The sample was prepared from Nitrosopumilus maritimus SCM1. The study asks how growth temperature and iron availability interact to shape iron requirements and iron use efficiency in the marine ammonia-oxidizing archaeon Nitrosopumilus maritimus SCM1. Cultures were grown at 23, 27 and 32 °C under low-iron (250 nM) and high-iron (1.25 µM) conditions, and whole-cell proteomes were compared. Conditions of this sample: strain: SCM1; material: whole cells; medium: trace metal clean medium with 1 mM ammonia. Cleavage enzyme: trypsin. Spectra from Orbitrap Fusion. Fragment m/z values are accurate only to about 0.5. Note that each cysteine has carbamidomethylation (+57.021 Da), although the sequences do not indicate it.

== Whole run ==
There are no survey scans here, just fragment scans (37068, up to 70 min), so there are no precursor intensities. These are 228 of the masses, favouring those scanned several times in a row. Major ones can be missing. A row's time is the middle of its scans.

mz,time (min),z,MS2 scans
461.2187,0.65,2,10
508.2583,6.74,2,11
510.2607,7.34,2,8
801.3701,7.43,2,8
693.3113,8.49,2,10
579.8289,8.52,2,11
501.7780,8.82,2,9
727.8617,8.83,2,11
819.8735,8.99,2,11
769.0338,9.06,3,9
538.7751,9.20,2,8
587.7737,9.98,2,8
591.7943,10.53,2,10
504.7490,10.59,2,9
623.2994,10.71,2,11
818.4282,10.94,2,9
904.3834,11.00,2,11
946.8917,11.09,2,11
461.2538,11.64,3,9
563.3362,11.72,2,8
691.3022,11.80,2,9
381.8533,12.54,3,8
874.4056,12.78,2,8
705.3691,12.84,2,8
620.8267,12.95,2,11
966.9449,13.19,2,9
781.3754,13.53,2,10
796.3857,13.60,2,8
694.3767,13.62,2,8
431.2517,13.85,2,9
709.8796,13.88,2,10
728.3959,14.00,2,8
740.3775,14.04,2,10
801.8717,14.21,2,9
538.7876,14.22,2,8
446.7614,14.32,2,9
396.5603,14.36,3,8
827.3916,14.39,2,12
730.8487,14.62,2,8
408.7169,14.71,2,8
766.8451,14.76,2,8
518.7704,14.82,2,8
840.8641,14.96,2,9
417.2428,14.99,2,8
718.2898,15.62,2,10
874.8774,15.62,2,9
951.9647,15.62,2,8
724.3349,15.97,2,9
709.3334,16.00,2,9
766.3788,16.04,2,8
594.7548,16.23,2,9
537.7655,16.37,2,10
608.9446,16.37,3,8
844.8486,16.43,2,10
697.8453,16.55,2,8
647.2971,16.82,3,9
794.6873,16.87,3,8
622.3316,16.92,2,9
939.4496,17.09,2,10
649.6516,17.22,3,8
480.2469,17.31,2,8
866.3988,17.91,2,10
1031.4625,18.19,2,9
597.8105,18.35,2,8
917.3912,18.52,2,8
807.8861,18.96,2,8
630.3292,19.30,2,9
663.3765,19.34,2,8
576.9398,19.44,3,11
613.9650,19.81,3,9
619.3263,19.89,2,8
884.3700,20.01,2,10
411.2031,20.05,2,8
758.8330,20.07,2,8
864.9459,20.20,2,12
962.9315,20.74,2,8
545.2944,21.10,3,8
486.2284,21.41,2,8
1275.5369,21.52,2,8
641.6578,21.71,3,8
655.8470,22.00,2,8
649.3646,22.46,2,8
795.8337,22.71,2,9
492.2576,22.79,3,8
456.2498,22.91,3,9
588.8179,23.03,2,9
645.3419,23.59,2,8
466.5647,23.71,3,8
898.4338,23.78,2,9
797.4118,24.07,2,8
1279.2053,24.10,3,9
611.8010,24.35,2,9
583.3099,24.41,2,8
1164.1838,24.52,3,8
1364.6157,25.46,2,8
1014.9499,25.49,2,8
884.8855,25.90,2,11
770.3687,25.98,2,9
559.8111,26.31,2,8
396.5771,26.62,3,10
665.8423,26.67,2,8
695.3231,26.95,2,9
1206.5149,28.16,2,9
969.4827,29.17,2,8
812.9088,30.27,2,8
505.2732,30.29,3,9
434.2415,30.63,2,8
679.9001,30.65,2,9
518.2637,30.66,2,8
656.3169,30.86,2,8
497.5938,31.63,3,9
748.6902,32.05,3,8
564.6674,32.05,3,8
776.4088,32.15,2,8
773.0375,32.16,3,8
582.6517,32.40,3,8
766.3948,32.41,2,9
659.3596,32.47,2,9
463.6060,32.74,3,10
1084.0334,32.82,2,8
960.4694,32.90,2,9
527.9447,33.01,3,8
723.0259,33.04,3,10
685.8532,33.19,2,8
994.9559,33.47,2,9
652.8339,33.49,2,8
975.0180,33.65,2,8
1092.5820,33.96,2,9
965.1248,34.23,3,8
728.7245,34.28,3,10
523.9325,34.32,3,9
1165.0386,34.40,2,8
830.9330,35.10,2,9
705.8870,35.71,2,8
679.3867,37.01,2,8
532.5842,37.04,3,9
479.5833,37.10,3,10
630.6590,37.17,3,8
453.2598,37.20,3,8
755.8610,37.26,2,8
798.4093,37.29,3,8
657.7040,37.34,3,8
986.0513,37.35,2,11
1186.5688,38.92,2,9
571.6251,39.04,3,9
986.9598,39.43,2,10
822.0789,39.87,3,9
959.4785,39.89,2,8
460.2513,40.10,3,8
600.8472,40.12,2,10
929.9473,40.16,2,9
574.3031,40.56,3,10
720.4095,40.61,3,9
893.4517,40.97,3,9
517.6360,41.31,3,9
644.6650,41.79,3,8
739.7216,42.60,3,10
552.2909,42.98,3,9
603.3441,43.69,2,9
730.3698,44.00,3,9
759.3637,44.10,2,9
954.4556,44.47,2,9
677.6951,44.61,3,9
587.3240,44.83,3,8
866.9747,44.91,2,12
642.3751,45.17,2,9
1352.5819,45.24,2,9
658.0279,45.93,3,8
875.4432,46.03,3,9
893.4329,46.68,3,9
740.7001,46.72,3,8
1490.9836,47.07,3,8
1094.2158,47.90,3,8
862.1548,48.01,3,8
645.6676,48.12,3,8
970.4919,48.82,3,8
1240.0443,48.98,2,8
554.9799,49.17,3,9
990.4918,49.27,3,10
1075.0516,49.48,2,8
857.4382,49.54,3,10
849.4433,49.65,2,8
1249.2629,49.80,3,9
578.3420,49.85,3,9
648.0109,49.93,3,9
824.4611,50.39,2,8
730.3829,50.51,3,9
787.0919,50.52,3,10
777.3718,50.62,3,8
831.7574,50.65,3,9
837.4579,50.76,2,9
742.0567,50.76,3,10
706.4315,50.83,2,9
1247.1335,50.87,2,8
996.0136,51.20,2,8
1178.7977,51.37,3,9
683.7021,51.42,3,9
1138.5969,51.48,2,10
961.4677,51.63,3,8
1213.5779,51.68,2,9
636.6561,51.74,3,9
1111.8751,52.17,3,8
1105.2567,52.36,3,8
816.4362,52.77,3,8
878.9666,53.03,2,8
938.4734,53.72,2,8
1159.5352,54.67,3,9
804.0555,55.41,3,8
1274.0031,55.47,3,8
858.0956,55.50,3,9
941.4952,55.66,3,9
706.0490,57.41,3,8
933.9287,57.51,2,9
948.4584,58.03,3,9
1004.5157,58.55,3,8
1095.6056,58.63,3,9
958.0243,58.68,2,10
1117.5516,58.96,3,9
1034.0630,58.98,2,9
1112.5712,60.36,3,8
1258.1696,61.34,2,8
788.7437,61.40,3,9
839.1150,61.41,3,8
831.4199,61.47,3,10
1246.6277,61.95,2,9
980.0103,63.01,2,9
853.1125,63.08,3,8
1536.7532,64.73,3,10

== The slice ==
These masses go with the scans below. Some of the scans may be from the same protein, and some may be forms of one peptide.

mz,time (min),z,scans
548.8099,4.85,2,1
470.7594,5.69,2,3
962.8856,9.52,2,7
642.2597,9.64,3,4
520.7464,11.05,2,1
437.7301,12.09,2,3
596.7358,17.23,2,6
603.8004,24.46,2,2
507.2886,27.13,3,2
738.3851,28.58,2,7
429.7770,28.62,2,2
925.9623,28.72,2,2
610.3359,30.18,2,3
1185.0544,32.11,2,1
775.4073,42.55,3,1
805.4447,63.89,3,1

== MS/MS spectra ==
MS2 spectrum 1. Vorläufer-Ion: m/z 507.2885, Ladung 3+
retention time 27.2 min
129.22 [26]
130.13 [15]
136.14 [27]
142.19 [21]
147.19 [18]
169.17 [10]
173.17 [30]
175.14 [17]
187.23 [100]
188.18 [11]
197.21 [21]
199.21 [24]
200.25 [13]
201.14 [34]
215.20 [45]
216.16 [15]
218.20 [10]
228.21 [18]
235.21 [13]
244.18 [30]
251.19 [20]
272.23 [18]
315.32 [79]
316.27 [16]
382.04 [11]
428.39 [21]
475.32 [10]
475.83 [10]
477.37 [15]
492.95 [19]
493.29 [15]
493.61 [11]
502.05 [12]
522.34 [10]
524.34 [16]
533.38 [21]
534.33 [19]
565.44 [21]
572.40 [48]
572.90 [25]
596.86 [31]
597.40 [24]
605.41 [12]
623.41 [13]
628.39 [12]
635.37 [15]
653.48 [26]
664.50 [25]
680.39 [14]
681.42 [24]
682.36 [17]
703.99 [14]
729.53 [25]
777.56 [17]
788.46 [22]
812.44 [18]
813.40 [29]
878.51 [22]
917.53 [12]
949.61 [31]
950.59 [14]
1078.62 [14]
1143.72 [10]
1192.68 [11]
Potential peptides:
  ITLNEGDIVHIPAK: 0.99
Fragment ions: 129.22 y1-H2O | 147.19 y1 | 187.23 a2 | 197.21 b2-H2O | 215.20 b2 | 218.20 y2 | 315.32 y3 | 428.39 y4 | 475.32 y9²⁺ | 565.44 y5 | 596.86 y11²⁺ | 628.39 b6 | 653.48 y12²⁺ | 664.50 y6 | 703.99 y13²⁺ | 777.56 y7 | 949.61 y9 | 950.59 y9 13C | 1078.62 y10 | 1192.68 y11

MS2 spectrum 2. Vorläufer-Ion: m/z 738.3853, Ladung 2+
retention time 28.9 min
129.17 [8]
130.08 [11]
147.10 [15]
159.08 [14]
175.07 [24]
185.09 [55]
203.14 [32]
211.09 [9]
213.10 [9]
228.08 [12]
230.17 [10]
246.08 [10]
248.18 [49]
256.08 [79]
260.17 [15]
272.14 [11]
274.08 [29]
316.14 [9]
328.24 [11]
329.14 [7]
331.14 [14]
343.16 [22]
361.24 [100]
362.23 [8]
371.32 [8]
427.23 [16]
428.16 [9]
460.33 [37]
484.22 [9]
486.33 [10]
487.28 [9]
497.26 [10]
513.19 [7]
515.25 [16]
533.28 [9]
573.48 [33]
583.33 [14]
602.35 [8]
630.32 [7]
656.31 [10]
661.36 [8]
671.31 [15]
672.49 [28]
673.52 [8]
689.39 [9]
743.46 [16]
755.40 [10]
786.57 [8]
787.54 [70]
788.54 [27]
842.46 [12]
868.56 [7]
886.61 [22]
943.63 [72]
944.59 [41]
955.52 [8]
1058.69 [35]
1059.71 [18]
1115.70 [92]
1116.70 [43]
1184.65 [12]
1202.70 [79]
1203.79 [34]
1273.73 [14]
Potential peptides:
  DSASGDGVDVLVITK: 0.99
Fragment ions: 129.17 y1-H2O | 130.08 y1-NH3 | 147.10 y1 | 175.07 a2 | 185.09 b2-H2O | 203.14 b2 | 230.17 y2-H2O | 246.08 a3 | 248.18 y2 | 256.08 b3-H2O | 274.08 b3 | 343.16 b4-H2O | 361.24 y3 or b4 | 460.33 y4 | 515.25 b6-H2O | 533.28 b6 | 573.48 y5 | 661.36 a8 | 671.31 b8-H2O | 672.49 y6 | 673.52 y6 13C | 689.39 b8 | 787.54 y7 | 788.54 y7 13C | 868.56 y8-H2O | 886.61 y8 | 943.63 y9 | 944.59 y9 13C | 1058.69 y10 | 1059.71 y10 13C | 1115.70 y11 | 1116.70 y11 13C | 1184.65 y12-H2O | 1202.70 y12 | 1203.79 y12 13C | 1273.73 y13

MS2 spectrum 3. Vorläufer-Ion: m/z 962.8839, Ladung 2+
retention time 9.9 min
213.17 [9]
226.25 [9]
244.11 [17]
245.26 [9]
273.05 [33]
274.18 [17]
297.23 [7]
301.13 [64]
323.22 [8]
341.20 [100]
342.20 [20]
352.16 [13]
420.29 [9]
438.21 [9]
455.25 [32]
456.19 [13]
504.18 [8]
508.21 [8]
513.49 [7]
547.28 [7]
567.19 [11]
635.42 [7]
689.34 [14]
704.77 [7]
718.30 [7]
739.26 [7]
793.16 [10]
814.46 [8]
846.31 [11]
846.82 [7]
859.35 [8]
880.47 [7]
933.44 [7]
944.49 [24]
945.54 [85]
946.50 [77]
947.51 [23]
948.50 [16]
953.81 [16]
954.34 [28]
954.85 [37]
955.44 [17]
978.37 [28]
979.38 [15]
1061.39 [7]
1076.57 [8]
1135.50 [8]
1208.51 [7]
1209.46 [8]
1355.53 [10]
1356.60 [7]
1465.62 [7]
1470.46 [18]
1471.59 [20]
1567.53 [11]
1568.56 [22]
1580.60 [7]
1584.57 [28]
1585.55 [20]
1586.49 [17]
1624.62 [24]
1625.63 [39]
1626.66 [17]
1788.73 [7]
Potential peptides:
  HYCNNCETEFDNPPK: 0.99
Fragment ions: 226.25 y2-H2O | 244.11 y2 | 273.05 a2 | 301.13 b2 | 323.22 y3-H2O | 341.20 y3 | 438.21 y4-NH3 | 455.25 y4 | 456.19 y4 13C | 547.28 a4 | 689.34 b5 | 846.31 y7 | 953.81 prec-H2O²⁺ | 954.85 prec-NH3²⁺ | 978.37 b7 | 979.38 b7 13C | 1061.39 b8-H2O | 1076.57 y9 | 1208.51 b9 | 1355.53 b10 | 1356.60 b10 13C | 1470.46 b11 | 1471.59 b11 13C | 1567.53 b12-NH3 | 1584.57 b12 | 1585.55 b12 13C | 1624.62 y13

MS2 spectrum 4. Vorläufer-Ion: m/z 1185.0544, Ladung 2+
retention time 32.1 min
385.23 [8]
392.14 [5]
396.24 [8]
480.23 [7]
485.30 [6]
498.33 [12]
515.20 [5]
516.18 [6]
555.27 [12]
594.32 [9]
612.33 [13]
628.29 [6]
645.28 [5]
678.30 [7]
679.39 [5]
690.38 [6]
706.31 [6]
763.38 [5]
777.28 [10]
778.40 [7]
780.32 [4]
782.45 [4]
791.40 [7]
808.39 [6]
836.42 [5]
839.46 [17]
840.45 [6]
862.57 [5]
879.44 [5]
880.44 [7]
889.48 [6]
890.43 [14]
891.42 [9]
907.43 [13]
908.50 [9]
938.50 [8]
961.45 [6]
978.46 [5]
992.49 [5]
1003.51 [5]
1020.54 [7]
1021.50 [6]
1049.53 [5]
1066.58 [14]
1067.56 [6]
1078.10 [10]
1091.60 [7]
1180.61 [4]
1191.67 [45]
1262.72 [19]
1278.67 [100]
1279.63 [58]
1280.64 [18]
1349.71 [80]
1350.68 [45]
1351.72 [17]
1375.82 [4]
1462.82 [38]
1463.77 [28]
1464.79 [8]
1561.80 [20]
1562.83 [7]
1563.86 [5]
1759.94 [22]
Potential peptides:
  AIENGCYVIAPDQVGNIYCGR: 0.99
Fragment ions: 392.14 y3 | 485.30 b5 | 555.27 y4 | 628.29 b6-NH3 | 645.28 b6 | 780.32 a7 | 782.45 y6 | 791.40 b7-NH3 | 808.39 b7 | 839.46 y7 | 840.45 y7 13C | 879.44 a8 | 889.48 b8-H2O | 890.43 b8-NH3 | 891.42 b8-NH3 13C | 907.43 b8 | 908.50 b8 13C | 938.50 y8 | 992.49 a9 | 1003.51 b9-NH3 | 1020.54 b9 | 1049.53 y9-NH3 | 1066.58 y9 | 1067.56 y9 13C | 1091.60 b10 | 1278.67 y11 | 1279.63 y11 13C | 1349.71 y12 | 1350.68 y12 13C | 1462.82 y13 | 1463.77 y13 13C | 1561.80 y14 | 1562.83 y14 13C

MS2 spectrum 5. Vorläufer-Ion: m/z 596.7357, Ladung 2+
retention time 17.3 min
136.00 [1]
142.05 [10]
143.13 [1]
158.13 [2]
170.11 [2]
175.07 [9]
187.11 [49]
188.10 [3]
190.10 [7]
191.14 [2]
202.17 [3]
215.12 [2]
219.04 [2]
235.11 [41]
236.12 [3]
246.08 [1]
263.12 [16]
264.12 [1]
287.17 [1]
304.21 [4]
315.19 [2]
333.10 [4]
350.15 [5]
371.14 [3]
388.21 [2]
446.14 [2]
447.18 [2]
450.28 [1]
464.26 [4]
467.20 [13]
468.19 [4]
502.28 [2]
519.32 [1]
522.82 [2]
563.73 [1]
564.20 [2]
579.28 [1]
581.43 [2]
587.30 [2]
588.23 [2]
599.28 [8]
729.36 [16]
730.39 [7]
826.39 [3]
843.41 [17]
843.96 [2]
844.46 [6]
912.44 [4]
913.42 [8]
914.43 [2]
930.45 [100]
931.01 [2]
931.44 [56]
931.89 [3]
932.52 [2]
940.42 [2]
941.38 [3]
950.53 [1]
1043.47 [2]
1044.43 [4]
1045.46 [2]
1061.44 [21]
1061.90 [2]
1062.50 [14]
Potential peptides:
  MMSNMMYER: 0.99
Fragment ions: 175.07 y1 | 235.11 a2 | 263.12 b2 | 304.21 y2 | 333.10 b3-NH3 | 350.15 b3 | 464.26 b4 | 467.20 y3 | 468.19 y3 13C | 729.36 y5 | 730.39 y5 13C | 826.39 y6-NH3 | 843.41 y6 | 912.44 y7-H2O | 913.42 y7-NH3 | 914.43 y7-NH3 13C | 930.45 y7 | 1044.43 y8-NH3 | 1045.46 y8-NH3 13C | 1061.44 y8

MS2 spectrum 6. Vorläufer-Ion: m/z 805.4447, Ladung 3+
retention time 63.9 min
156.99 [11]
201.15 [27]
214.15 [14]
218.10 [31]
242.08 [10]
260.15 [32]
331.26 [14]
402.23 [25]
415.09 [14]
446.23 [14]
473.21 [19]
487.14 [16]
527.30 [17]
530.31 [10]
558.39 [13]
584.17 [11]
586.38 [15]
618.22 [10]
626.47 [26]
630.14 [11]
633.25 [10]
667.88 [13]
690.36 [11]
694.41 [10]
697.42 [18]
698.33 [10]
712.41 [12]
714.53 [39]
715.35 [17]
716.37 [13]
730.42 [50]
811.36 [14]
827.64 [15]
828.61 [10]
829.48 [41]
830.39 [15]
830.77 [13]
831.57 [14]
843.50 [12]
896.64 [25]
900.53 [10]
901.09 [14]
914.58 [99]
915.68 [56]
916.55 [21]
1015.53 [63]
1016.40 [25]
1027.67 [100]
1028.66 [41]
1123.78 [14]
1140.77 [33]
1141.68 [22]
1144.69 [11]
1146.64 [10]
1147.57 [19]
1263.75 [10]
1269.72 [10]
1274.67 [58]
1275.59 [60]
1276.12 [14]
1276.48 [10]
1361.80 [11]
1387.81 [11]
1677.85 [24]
Potential peptides:
  VGATCAGLVADMQILSLQIAALAK: 0.99
Fragment ions: 156.99 b2 | 201.15 y2-NH3 | 218.10 y2 | 331.26 y3 | 402.23 y4 | 473.21 y5 | 586.38 y6 | 694.41 b14²⁺ | 697.42 y7-NH3 | 698.33 y7-NH3 13C | 712.41 b8-H2O | 714.53 y7 | 715.35 y7 13C | 730.42 b8 | 811.36 b9-H2O | 827.64 y8 | 828.61 y8 13C | 829.48 b9 | 830.39 b9 13C | 896.64 y9-H2O | 900.53 b10 | 914.58 y9 | 915.68 y9 13C | 1015.53 b11 | 1016.40 b11 13C | 1027.67 y10 | 1028.66 y10 13C | 1123.78 y11-NH3 | 1140.77 y11 | 1141.68 y11 13C | 1146.64 b12 | 1274.67 b13 | 1387.81 b14

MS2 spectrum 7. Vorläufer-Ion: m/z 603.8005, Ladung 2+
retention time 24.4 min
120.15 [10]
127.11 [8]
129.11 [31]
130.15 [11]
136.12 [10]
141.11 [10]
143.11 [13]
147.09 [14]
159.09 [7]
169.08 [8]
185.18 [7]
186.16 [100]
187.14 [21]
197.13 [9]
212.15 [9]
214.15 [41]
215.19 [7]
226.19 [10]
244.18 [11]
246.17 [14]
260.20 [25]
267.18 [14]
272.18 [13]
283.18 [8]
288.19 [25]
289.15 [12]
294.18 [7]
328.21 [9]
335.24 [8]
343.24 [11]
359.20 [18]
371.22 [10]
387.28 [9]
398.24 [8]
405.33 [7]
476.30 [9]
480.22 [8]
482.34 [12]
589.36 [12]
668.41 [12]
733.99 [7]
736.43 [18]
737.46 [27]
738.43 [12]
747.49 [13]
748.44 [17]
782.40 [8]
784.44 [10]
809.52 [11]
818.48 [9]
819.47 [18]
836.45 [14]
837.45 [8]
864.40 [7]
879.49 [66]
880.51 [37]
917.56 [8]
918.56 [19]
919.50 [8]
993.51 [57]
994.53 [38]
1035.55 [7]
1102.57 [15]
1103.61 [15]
Potential peptides:
  NVNPNWFTSK: 0.99
Fragment ions: 120.15 immonium F | 129.11 y1-H2O | 147.09 y1 | 159.09 immonium W | 186.16 a2 | 197.13 b2-NH3 | 214.15 b2 | 328.21 b3 | 335.24 y3 | 482.34 y4 | 668.41 y5 | 782.40 y6 | 879.49 y7 | 880.51 y7 13C | 993.51 y8 | 994.53 y8 13C

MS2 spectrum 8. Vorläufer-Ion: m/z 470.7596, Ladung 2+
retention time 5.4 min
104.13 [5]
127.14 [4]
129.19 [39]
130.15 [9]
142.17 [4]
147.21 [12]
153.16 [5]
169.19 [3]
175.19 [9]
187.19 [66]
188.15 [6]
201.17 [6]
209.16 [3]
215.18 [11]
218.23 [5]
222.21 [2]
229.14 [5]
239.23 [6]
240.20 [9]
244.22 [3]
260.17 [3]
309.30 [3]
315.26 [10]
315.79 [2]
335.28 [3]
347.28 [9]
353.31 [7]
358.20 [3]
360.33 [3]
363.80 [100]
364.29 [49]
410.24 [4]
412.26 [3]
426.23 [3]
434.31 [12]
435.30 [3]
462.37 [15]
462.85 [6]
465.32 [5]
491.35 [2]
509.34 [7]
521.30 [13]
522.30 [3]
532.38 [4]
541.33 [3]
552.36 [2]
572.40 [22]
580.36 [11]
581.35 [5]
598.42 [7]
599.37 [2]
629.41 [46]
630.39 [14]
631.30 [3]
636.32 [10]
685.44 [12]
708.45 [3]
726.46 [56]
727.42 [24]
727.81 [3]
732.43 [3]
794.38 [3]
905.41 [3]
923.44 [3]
Potential peptides:
  DVPPNTVAK: 0.99
Fragment ions: 129.19 y1-H2O | 147.21 y1 | 187.19 a2 | 215.18 b2 | 218.23 y2 | 315.26 y6²⁺ | 363.80 y7²⁺ | 532.38 y5 | 629.41 y6 | 630.39 y6 13C | 708.45 y7-H2O | 726.46 y7 | 727.42 y7 13C | 794.38 b8

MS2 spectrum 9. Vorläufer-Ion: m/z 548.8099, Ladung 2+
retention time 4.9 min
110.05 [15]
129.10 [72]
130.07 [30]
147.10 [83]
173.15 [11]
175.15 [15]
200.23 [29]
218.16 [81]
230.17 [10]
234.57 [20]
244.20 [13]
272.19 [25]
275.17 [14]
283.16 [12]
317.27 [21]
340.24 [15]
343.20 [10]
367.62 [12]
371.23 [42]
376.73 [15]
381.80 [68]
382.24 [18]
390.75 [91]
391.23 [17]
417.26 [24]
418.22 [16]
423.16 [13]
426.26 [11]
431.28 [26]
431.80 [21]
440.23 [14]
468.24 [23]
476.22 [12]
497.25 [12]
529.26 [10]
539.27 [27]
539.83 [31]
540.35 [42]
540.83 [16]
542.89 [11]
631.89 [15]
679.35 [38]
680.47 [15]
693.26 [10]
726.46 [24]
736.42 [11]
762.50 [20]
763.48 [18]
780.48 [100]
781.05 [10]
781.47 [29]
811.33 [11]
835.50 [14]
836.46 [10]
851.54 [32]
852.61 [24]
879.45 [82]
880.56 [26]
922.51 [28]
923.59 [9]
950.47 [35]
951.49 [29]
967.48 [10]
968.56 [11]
Compared with scan 8, this peptide measures about 156.10 Da heavier. The peaks in common include scan 8's y1, y2 and y7. Shifted by that mass: that scan's b2 to 371.23 (b3 here), b8 to 950.47 (b9 here).
Potential peptides:
  RDVPPNTVAK: 0.99
Fragment ions: 129.10 a1 | 147.10 y1 | 200.23 y2-H2O | 218.16 y2 | 244.20 a2 | 272.19 b2 | 317.27 y3 | 343.20 a3 | 371.23 b3 | 390.75 b7²⁺ | 440.23 a4 | 468.24 b4 | 539.83 prec-H2O²⁺ | 679.35 b6 | 680.47 b6 13C | 726.46 y7 | 762.50 b7-H2O | 780.48 b7 | 879.45 b8 | 880.56 b8 13C | 922.51 y9-H2O or a9 | 950.47 b9

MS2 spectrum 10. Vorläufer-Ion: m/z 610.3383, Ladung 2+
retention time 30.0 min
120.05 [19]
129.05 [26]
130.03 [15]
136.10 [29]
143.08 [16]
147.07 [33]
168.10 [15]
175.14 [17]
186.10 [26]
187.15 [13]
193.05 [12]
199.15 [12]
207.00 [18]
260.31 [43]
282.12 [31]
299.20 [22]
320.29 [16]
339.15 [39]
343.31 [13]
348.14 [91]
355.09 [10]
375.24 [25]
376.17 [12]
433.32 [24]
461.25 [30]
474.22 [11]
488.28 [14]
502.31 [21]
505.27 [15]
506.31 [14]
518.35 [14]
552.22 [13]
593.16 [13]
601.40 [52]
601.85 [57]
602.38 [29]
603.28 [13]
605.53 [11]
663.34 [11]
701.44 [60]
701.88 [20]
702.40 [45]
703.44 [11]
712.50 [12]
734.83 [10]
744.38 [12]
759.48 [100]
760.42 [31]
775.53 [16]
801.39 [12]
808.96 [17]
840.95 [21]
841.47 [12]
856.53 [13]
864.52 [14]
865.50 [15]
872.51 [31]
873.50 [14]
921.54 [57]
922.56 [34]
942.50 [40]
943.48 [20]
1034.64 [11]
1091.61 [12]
Potential peptides:
  QGIGYVNIDLK: 0.99
Fragment ions: 129.05 y1-H2O | 136.10 immonium Y | 147.07 y1 | 168.10 b2-H2O | 186.10 b2 | 260.31 y2 | 282.12 b3-NH3 | 299.20 b3 | 339.15 b4-NH3 | 375.24 y3 | 461.25 y8²⁺ | 488.28 y4 | 502.31 b5-NH3 | 601.40 prec-H2O²⁺ | 602.38 y5 | 603.28 y5 13C | 701.44 y6 | 864.52 y7 | 921.54 y8 | 922.56 y8 13C | 942.50 b9-H2O | 1034.64 y9 | 1091.61 y10

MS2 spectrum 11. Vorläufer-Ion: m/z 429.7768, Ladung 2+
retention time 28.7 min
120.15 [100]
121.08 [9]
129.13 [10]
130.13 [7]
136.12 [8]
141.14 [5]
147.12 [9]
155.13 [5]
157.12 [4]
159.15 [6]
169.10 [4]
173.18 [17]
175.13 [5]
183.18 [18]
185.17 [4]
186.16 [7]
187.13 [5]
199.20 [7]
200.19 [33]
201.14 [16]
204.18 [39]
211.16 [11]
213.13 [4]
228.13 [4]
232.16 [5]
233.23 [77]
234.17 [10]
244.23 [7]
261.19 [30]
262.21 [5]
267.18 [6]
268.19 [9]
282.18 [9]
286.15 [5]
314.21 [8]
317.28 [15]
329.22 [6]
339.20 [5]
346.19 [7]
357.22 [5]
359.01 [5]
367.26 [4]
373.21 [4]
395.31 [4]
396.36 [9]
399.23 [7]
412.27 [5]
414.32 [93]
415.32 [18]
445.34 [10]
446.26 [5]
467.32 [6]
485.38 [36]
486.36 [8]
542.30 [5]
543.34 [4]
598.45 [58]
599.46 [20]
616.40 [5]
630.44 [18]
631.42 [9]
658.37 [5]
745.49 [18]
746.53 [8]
Potential peptides:
  LFLAPIGK: 0.99
Fragment ions: 120.15 immonium F | 129.13 y1-H2O | 147.12 y1 | 186.16 y2-H2O | 204.18 y2 | 233.23 a2 | 261.19 b2 | 317.28 y3 | 396.36 y4-H2O | 414.32 y4 | 415.32 y4 13C | 445.34 b4 | 467.32 y5-H2O | 485.38 y5 | 486.36 y5 13C | 542.30 b5 | 598.45 y6 | 599.46 y6 13C | 745.49 y7 | 746.53 y7 13C

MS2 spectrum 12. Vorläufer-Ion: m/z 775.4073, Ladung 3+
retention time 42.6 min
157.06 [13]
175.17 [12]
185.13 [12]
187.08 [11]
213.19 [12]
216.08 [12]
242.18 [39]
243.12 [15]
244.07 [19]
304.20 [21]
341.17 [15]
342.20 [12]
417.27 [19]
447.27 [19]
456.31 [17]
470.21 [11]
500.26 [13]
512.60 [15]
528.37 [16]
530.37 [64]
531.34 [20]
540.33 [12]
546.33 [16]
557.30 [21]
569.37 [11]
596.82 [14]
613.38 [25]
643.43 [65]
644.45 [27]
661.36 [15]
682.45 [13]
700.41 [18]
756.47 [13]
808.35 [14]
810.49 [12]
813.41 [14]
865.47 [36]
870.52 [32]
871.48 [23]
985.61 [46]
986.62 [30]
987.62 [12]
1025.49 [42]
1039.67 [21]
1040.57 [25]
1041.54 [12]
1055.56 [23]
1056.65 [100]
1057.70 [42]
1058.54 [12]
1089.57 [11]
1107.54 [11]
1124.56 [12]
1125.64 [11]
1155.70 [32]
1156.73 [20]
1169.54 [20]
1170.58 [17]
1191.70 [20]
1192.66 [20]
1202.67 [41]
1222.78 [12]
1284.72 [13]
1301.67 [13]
Potential peptides:
  IQLEESPNEEVADNLILIER: 0.99
Fragment ions: 175.17 y1 | 242.18 b2 | 304.20 y2 | 417.27 y3 | 456.31 a4 or b8²⁺ | 530.37 y4 | 531.34 y4 13C | 569.37 y10-H2O²⁺ | 613.38 b5 | 643.43 y5 | 644.45 y5 13C | 661.36 b12-H2O²⁺ | 682.45 b6-H2O | 700.41 b6 | 756.47 y6 | 870.52 y7 | 871.48 y7 13C | 985.61 y8 | 986.62 y8 13C | 1040.57 b9 | 1041.54 b9 13C | 1056.65 y9 | 1057.70 y9 13C | 1155.70 y10 | 1156.73 y10 13C | 1169.54 b10 | 1170.58 b10 13C | 1284.72 y11

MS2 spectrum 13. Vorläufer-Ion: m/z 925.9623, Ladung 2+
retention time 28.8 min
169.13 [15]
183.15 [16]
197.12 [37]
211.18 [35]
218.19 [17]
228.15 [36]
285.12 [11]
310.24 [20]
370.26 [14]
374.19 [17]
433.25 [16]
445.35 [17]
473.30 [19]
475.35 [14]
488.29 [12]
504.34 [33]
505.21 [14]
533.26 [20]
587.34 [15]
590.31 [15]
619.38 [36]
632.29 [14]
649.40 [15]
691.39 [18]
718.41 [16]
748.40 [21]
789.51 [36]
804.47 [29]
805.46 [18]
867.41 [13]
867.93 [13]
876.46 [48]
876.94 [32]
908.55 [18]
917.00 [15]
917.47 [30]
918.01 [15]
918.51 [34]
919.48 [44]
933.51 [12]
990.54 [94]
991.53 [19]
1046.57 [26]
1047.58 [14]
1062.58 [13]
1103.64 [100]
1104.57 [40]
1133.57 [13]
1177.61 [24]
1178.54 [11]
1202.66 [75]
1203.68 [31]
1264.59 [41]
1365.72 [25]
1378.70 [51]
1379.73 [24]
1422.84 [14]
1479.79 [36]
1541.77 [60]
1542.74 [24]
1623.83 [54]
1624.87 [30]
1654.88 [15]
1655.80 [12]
Potential peptides:
  VQGSGGYVIADLTDEQAK: 0.99
Fragment ions: 211.18 b2-NH3 | 218.19 y2 | 228.15 b2 | 285.12 b3 | 475.35 y4 | 590.31 y5 | 632.29 b7-NH3 | 649.40 b7 | 691.39 y6 | 748.40 b8 | 804.47 y7 | 805.46 y7 13C | 876.46 y17²⁺ | 917.00 prec-H2O²⁺ | 919.48 y8 | 990.54 y9 | 991.53 y9 13C | 1047.58 b11 | 1103.64 y10 | 1104.57 y10 13C | 1202.66 y11 | 1203.68 y11 13C | 1365.72 y12 | 1422.84 y13 | 1479.79 y14 | 1623.83 y16 | 1624.87 y16 13C

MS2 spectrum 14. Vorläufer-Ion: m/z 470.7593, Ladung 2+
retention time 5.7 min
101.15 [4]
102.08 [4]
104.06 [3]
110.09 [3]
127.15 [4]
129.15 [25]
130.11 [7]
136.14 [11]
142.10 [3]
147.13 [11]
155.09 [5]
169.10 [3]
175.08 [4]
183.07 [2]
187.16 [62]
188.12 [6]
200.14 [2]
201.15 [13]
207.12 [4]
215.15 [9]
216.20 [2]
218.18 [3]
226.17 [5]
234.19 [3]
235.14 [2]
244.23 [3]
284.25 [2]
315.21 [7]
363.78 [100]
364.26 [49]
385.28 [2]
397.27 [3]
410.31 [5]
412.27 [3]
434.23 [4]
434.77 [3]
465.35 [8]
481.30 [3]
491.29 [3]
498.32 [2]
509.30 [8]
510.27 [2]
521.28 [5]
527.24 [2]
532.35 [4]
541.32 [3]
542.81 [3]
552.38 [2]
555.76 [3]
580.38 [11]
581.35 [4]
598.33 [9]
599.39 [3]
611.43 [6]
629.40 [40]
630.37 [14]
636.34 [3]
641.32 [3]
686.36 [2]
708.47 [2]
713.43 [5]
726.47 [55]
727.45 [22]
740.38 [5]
Same precursor as scan 8 and at about the same time. Shared peaks include scan 8's b2, y1, y2, y5, y6, y7 and y7²⁺.
Potential peptides:
  DVPPNTVAK: 0.99
Fragment ions: 129.15 y1-H2O | 147.13 y1 | 187.16 a2 | 200.14 y2-H2O | 215.15 b2 | 218.18 y2 | 284.25 a3 | 363.78 y7²⁺ | 532.35 y5 | 611.43 y6-H2O | 629.40 y6 | 630.37 y6 13C | 708.47 y7-H2O | 726.47 y7 | 727.45 y7 13C

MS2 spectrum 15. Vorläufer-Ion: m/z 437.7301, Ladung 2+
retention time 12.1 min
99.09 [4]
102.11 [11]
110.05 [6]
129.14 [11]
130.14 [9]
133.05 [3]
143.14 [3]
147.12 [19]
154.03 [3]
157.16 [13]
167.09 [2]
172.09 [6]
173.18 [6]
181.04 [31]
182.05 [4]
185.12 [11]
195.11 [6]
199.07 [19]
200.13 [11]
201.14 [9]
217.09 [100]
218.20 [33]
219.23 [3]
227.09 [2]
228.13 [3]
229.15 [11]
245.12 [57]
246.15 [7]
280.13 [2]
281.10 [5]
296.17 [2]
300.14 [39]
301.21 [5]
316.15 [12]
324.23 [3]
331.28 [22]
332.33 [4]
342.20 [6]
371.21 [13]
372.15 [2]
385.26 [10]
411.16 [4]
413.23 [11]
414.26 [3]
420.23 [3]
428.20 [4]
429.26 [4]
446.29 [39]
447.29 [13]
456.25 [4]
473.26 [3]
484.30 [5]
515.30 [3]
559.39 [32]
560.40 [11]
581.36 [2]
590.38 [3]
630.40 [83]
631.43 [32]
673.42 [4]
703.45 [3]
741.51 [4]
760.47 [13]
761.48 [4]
Potential peptides:
  DEAIDLAK: 0.99
Fragment ions: 129.14 y1-H2O | 147.12 y1 | 217.09 a2 | 218.20 y2 | 227.09 b2-H2O | 245.12 b2 | 316.15 b3 | 331.28 y3 | 371.21 y7-H2O²⁺ | 411.16 b4-H2O | 428.20 y4-H2O | 446.29 y4 | 447.29 y4 13C | 559.39 y5 | 560.40 y5 13C | 630.40 y6 | 631.43 y6 13C | 741.51 y7-H2O

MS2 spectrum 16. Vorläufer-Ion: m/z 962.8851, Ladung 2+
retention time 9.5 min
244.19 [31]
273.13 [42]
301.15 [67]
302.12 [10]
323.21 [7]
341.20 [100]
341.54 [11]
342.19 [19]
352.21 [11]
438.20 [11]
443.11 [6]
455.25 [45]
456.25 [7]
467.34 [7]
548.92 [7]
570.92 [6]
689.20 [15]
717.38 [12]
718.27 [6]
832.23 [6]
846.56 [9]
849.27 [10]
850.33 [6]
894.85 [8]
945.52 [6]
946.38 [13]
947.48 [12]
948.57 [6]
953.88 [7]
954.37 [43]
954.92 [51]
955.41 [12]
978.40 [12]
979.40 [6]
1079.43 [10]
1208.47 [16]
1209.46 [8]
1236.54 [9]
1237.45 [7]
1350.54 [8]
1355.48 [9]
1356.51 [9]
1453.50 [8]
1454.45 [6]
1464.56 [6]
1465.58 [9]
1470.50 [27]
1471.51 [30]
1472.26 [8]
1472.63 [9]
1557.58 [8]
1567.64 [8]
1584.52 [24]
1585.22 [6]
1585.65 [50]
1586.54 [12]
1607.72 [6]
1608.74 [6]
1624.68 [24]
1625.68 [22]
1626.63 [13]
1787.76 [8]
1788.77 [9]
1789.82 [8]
The same precursor as scan 3 and at about the same time. Recurring here: that scan's b10, b11, b12, y2, y3, y4, y7 and y13.
Potential peptides:
  HYCNNCETEFDNPPK: 0.99
Fragment ions: 244.19 y2 | 273.13 a2 | 301.15 b2 | 323.21 y3-H2O | 341.20 y3 | 438.20 y4-NH3 | 443.11 b3-H2O | 455.25 y4 | 456.25 y4 13C | 689.20 b5 | 717.38 y6 | 718.27 y6 13C | 832.23 b6-NH3 | 846.56 y7 | 849.27 b6 | 850.33 b6 13C | 894.85 y14²⁺ | 947.48 y8 | 948.57 y8 13C | 954.37 prec-H2O²⁺ | 978.40 b7 | 979.40 b7 13C | 1079.43 b8 | 1208.47 b9 | 1209.46 b9 13C | 1236.54 y10 | 1237.45 y10 13C | 1350.54 y11 | 1355.48 b10 | 1356.51 b10 13C | 1453.50 b11-NH3 | 1454.45 b11-NH3 13C | 1464.56 y12 | 1470.50 b11 | 1471.51 b11 13C | 1567.64 b12-NH3 | 1584.52 b12 | 1607.72 y13-NH3 | 1608.74 y13-NH3 13C | 1624.68 y13 | 1625.68 y13 13C | 1787.76 y14 | 1788.77 y14 13C

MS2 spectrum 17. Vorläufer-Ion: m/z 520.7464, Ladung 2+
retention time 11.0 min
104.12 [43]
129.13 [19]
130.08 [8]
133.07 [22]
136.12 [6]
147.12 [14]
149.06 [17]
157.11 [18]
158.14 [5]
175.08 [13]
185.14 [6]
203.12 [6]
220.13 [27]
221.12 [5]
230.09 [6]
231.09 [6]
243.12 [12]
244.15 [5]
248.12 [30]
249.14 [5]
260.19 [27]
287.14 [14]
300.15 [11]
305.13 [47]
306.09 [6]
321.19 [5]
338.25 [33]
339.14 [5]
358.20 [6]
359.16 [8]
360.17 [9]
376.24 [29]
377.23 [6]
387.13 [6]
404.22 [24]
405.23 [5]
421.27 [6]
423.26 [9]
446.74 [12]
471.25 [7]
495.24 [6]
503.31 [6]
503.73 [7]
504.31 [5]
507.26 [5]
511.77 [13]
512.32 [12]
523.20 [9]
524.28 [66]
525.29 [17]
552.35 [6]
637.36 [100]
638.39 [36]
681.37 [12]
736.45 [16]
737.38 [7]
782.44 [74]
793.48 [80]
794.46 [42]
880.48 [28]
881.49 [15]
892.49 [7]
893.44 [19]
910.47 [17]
Potential peptides:
  CSGVIGEYR: 0.99
Fragment ions: 133.07 a1 | 136.12 immonium Y | 157.11 y1-H2O | 175.08 y1 | 220.13 a2 | 230.09 b2-H2O | 248.12 b2 | 287.14 b3-H2O | 305.13 b3 | 321.19 y2-NH3 | 338.25 y2 | 376.24 a4 | 387.13 b4-NH3 | 404.22 b4 | 405.23 b4 13C | 507.26 y4-NH3 | 511.77 prec-H2O²⁺ | 524.28 y4 | 525.29 y4 13C | 637.36 y5 | 638.39 y5 13C | 736.45 y6 | 737.38 y6 13C | 793.48 y7 | 794.46 y7 13C | 880.48 y8 | 881.49 y8 13C

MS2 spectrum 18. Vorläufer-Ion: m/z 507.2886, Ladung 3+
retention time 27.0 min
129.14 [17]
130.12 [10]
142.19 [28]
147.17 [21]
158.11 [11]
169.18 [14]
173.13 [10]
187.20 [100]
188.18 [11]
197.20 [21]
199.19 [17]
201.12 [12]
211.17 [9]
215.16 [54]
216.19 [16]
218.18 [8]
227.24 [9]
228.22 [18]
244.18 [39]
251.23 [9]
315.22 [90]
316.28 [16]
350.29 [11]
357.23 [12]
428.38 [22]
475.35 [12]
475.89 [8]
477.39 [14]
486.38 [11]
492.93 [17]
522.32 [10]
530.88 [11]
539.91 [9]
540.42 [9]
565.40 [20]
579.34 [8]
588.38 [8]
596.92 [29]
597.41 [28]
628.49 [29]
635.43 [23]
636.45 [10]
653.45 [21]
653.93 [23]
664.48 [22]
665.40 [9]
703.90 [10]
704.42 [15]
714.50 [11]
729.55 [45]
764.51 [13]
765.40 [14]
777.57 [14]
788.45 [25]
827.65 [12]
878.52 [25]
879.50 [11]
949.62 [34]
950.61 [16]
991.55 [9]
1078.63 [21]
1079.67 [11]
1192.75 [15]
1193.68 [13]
Same precursor as scan 1 and at about the same time. Recurring here: scan 1's y7, y9, y9²⁺, y10, y11, y11²⁺, y12²⁺ and y13²⁺.
Potential peptides:
  ITLNEGDIVHIPAK: 0.99
Fragment ions: 129.14 y1-H2O | 147.17 y1 | 187.20 a2 | 197.20 b2-H2O | 215.16 b2 | 218.18 y2 | 315.22 y3 | 428.38 y4 | 475.35 y9²⁺ | 539.91 y10²⁺ | 565.40 y5 | 596.92 y11²⁺ | 628.49 b6 | 653.45 y12²⁺ | 664.48 y6 | 665.40 y6 13C | 703.90 y13²⁺ | 777.57 y7 | 949.62 y9 | 950.61 y9 13C | 1078.63 y10 | 1079.67 y10 13C | 1192.75 y11 | 1193.68 y11 13C

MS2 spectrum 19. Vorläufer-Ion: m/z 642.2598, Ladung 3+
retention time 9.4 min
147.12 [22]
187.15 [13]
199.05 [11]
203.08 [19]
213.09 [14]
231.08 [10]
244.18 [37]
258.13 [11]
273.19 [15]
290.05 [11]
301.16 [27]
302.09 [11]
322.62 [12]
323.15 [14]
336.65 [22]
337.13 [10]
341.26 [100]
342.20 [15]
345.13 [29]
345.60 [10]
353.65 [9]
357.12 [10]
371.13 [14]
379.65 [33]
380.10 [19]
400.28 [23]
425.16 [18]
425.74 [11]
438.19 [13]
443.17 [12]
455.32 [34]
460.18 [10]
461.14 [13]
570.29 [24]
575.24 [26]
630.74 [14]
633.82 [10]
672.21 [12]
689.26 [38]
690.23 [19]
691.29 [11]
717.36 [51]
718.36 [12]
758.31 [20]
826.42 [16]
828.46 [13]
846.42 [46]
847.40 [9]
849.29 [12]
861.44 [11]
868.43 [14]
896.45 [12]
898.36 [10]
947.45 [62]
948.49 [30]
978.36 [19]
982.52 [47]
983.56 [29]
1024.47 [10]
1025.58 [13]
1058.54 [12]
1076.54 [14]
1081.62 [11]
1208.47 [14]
Same neutral mass as scan 16, in a different charge state and at about the same time. Recurring here: scan 16's b7, b9, y2, y3, y4, y6, y7 and y8.
Potential peptides:
  HYCNNCETEFDNPPK: 0.99
Fragment ions: 147.12 y1 | 231.08 b3²⁺ | 244.18 y2 | 273.19 a2 | 301.16 b2 | 341.26 y3 | 345.13 b5²⁺ | 425.16 b6²⁺ | 443.17 b3-H2O | 455.32 y4 | 461.14 b3 | 570.29 y5 | 575.24 b4 | 672.21 b5-NH3 | 689.26 b5 | 690.23 b5 13C | 717.36 y6 | 718.36 y6 13C | 846.42 y7 | 847.40 y7 13C | 849.29 b6 | 947.45 y8 | 948.49 y8 13C | 978.36 b7 | 1058.54 y9-H2O | 1076.54 y9 | 1208.47 b9

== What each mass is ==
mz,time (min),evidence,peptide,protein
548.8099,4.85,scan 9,RDVPPNTVAK,psmB1
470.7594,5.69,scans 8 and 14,DVPPNTVAK,psmB1
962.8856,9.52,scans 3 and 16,HYCNNCETEFDNPPK,Uncharacterized protein (A9A496)
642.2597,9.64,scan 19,HYCNNCETEFDNPPK,Uncharacterized protein (A9A496)
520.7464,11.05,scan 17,CSGVIGEYR,Uncharacterized protein (A9A496)
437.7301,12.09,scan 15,DEAIDLAK,psmB1
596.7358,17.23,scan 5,MMSNMMYER,psmB1
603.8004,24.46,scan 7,NVNPNWFTSK,Cupin 2 conserved barrel domain protein (A9A3I6)
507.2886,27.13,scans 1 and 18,ITLNEGDIVHIPAK,Cupin 2 conserved barrel domain protein (A9A3I6)
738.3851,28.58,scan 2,DSASGDGVDVLVITK,psmB1
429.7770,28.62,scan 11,LFLAPIGK,Uncharacterized protein (A9A496)
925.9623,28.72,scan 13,VQGSGGYVIADLTDEQAK,Uncharacterized protein (A9A496)
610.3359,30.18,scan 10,QGIGYVNIDLK,Nitrilase/cyanide hydratase and apolipoprotein N-acyltransferase (A9A651)
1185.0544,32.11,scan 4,AIENGCYVIAPDQVGNIYCGR,Nitrilase/cyanide hydratase and apolipoprotein N-acyltransferase (A9A651)
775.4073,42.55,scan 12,IQLEESPNEEVADNLILIER,Uncharacterized protein (A9A496)
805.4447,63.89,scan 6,VGATCAGLVADMQILSLQIAALAK,psmB1

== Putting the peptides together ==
- Scans 1, 7 and 18: 2 peptides of Cupin 2 conserved barrel domain protein (Nmar_1022, A9A3I6). These scans cover residues 14-23 and 92-105 of its 151 residues.
- Scans 2, 5, 6, 8, 9, 14 and 15: 6 peptides of Proteasome subunit beta 1 (psmB1, A9A4A1). These scans cover residues 48-71, 79-97, 156-163 and 173-187 of its 198 residues.
- Scans 3, 11, 12, 13, 16, 17 and 19: 5 peptides of Uncharacterized protein (Nmar_0689, A9A496). These scans cover residues 6-23, 32-39, 48-82 and 90-98 of its 113 residues.
- Scans 4 and 10: 2 peptides of Nitrilase/cyanide hydratase and apolipoprotein N-acyltransferase (Nmar_1633, A9A651). These scans cover residues 195-215 and 233-243 of its 268 residues.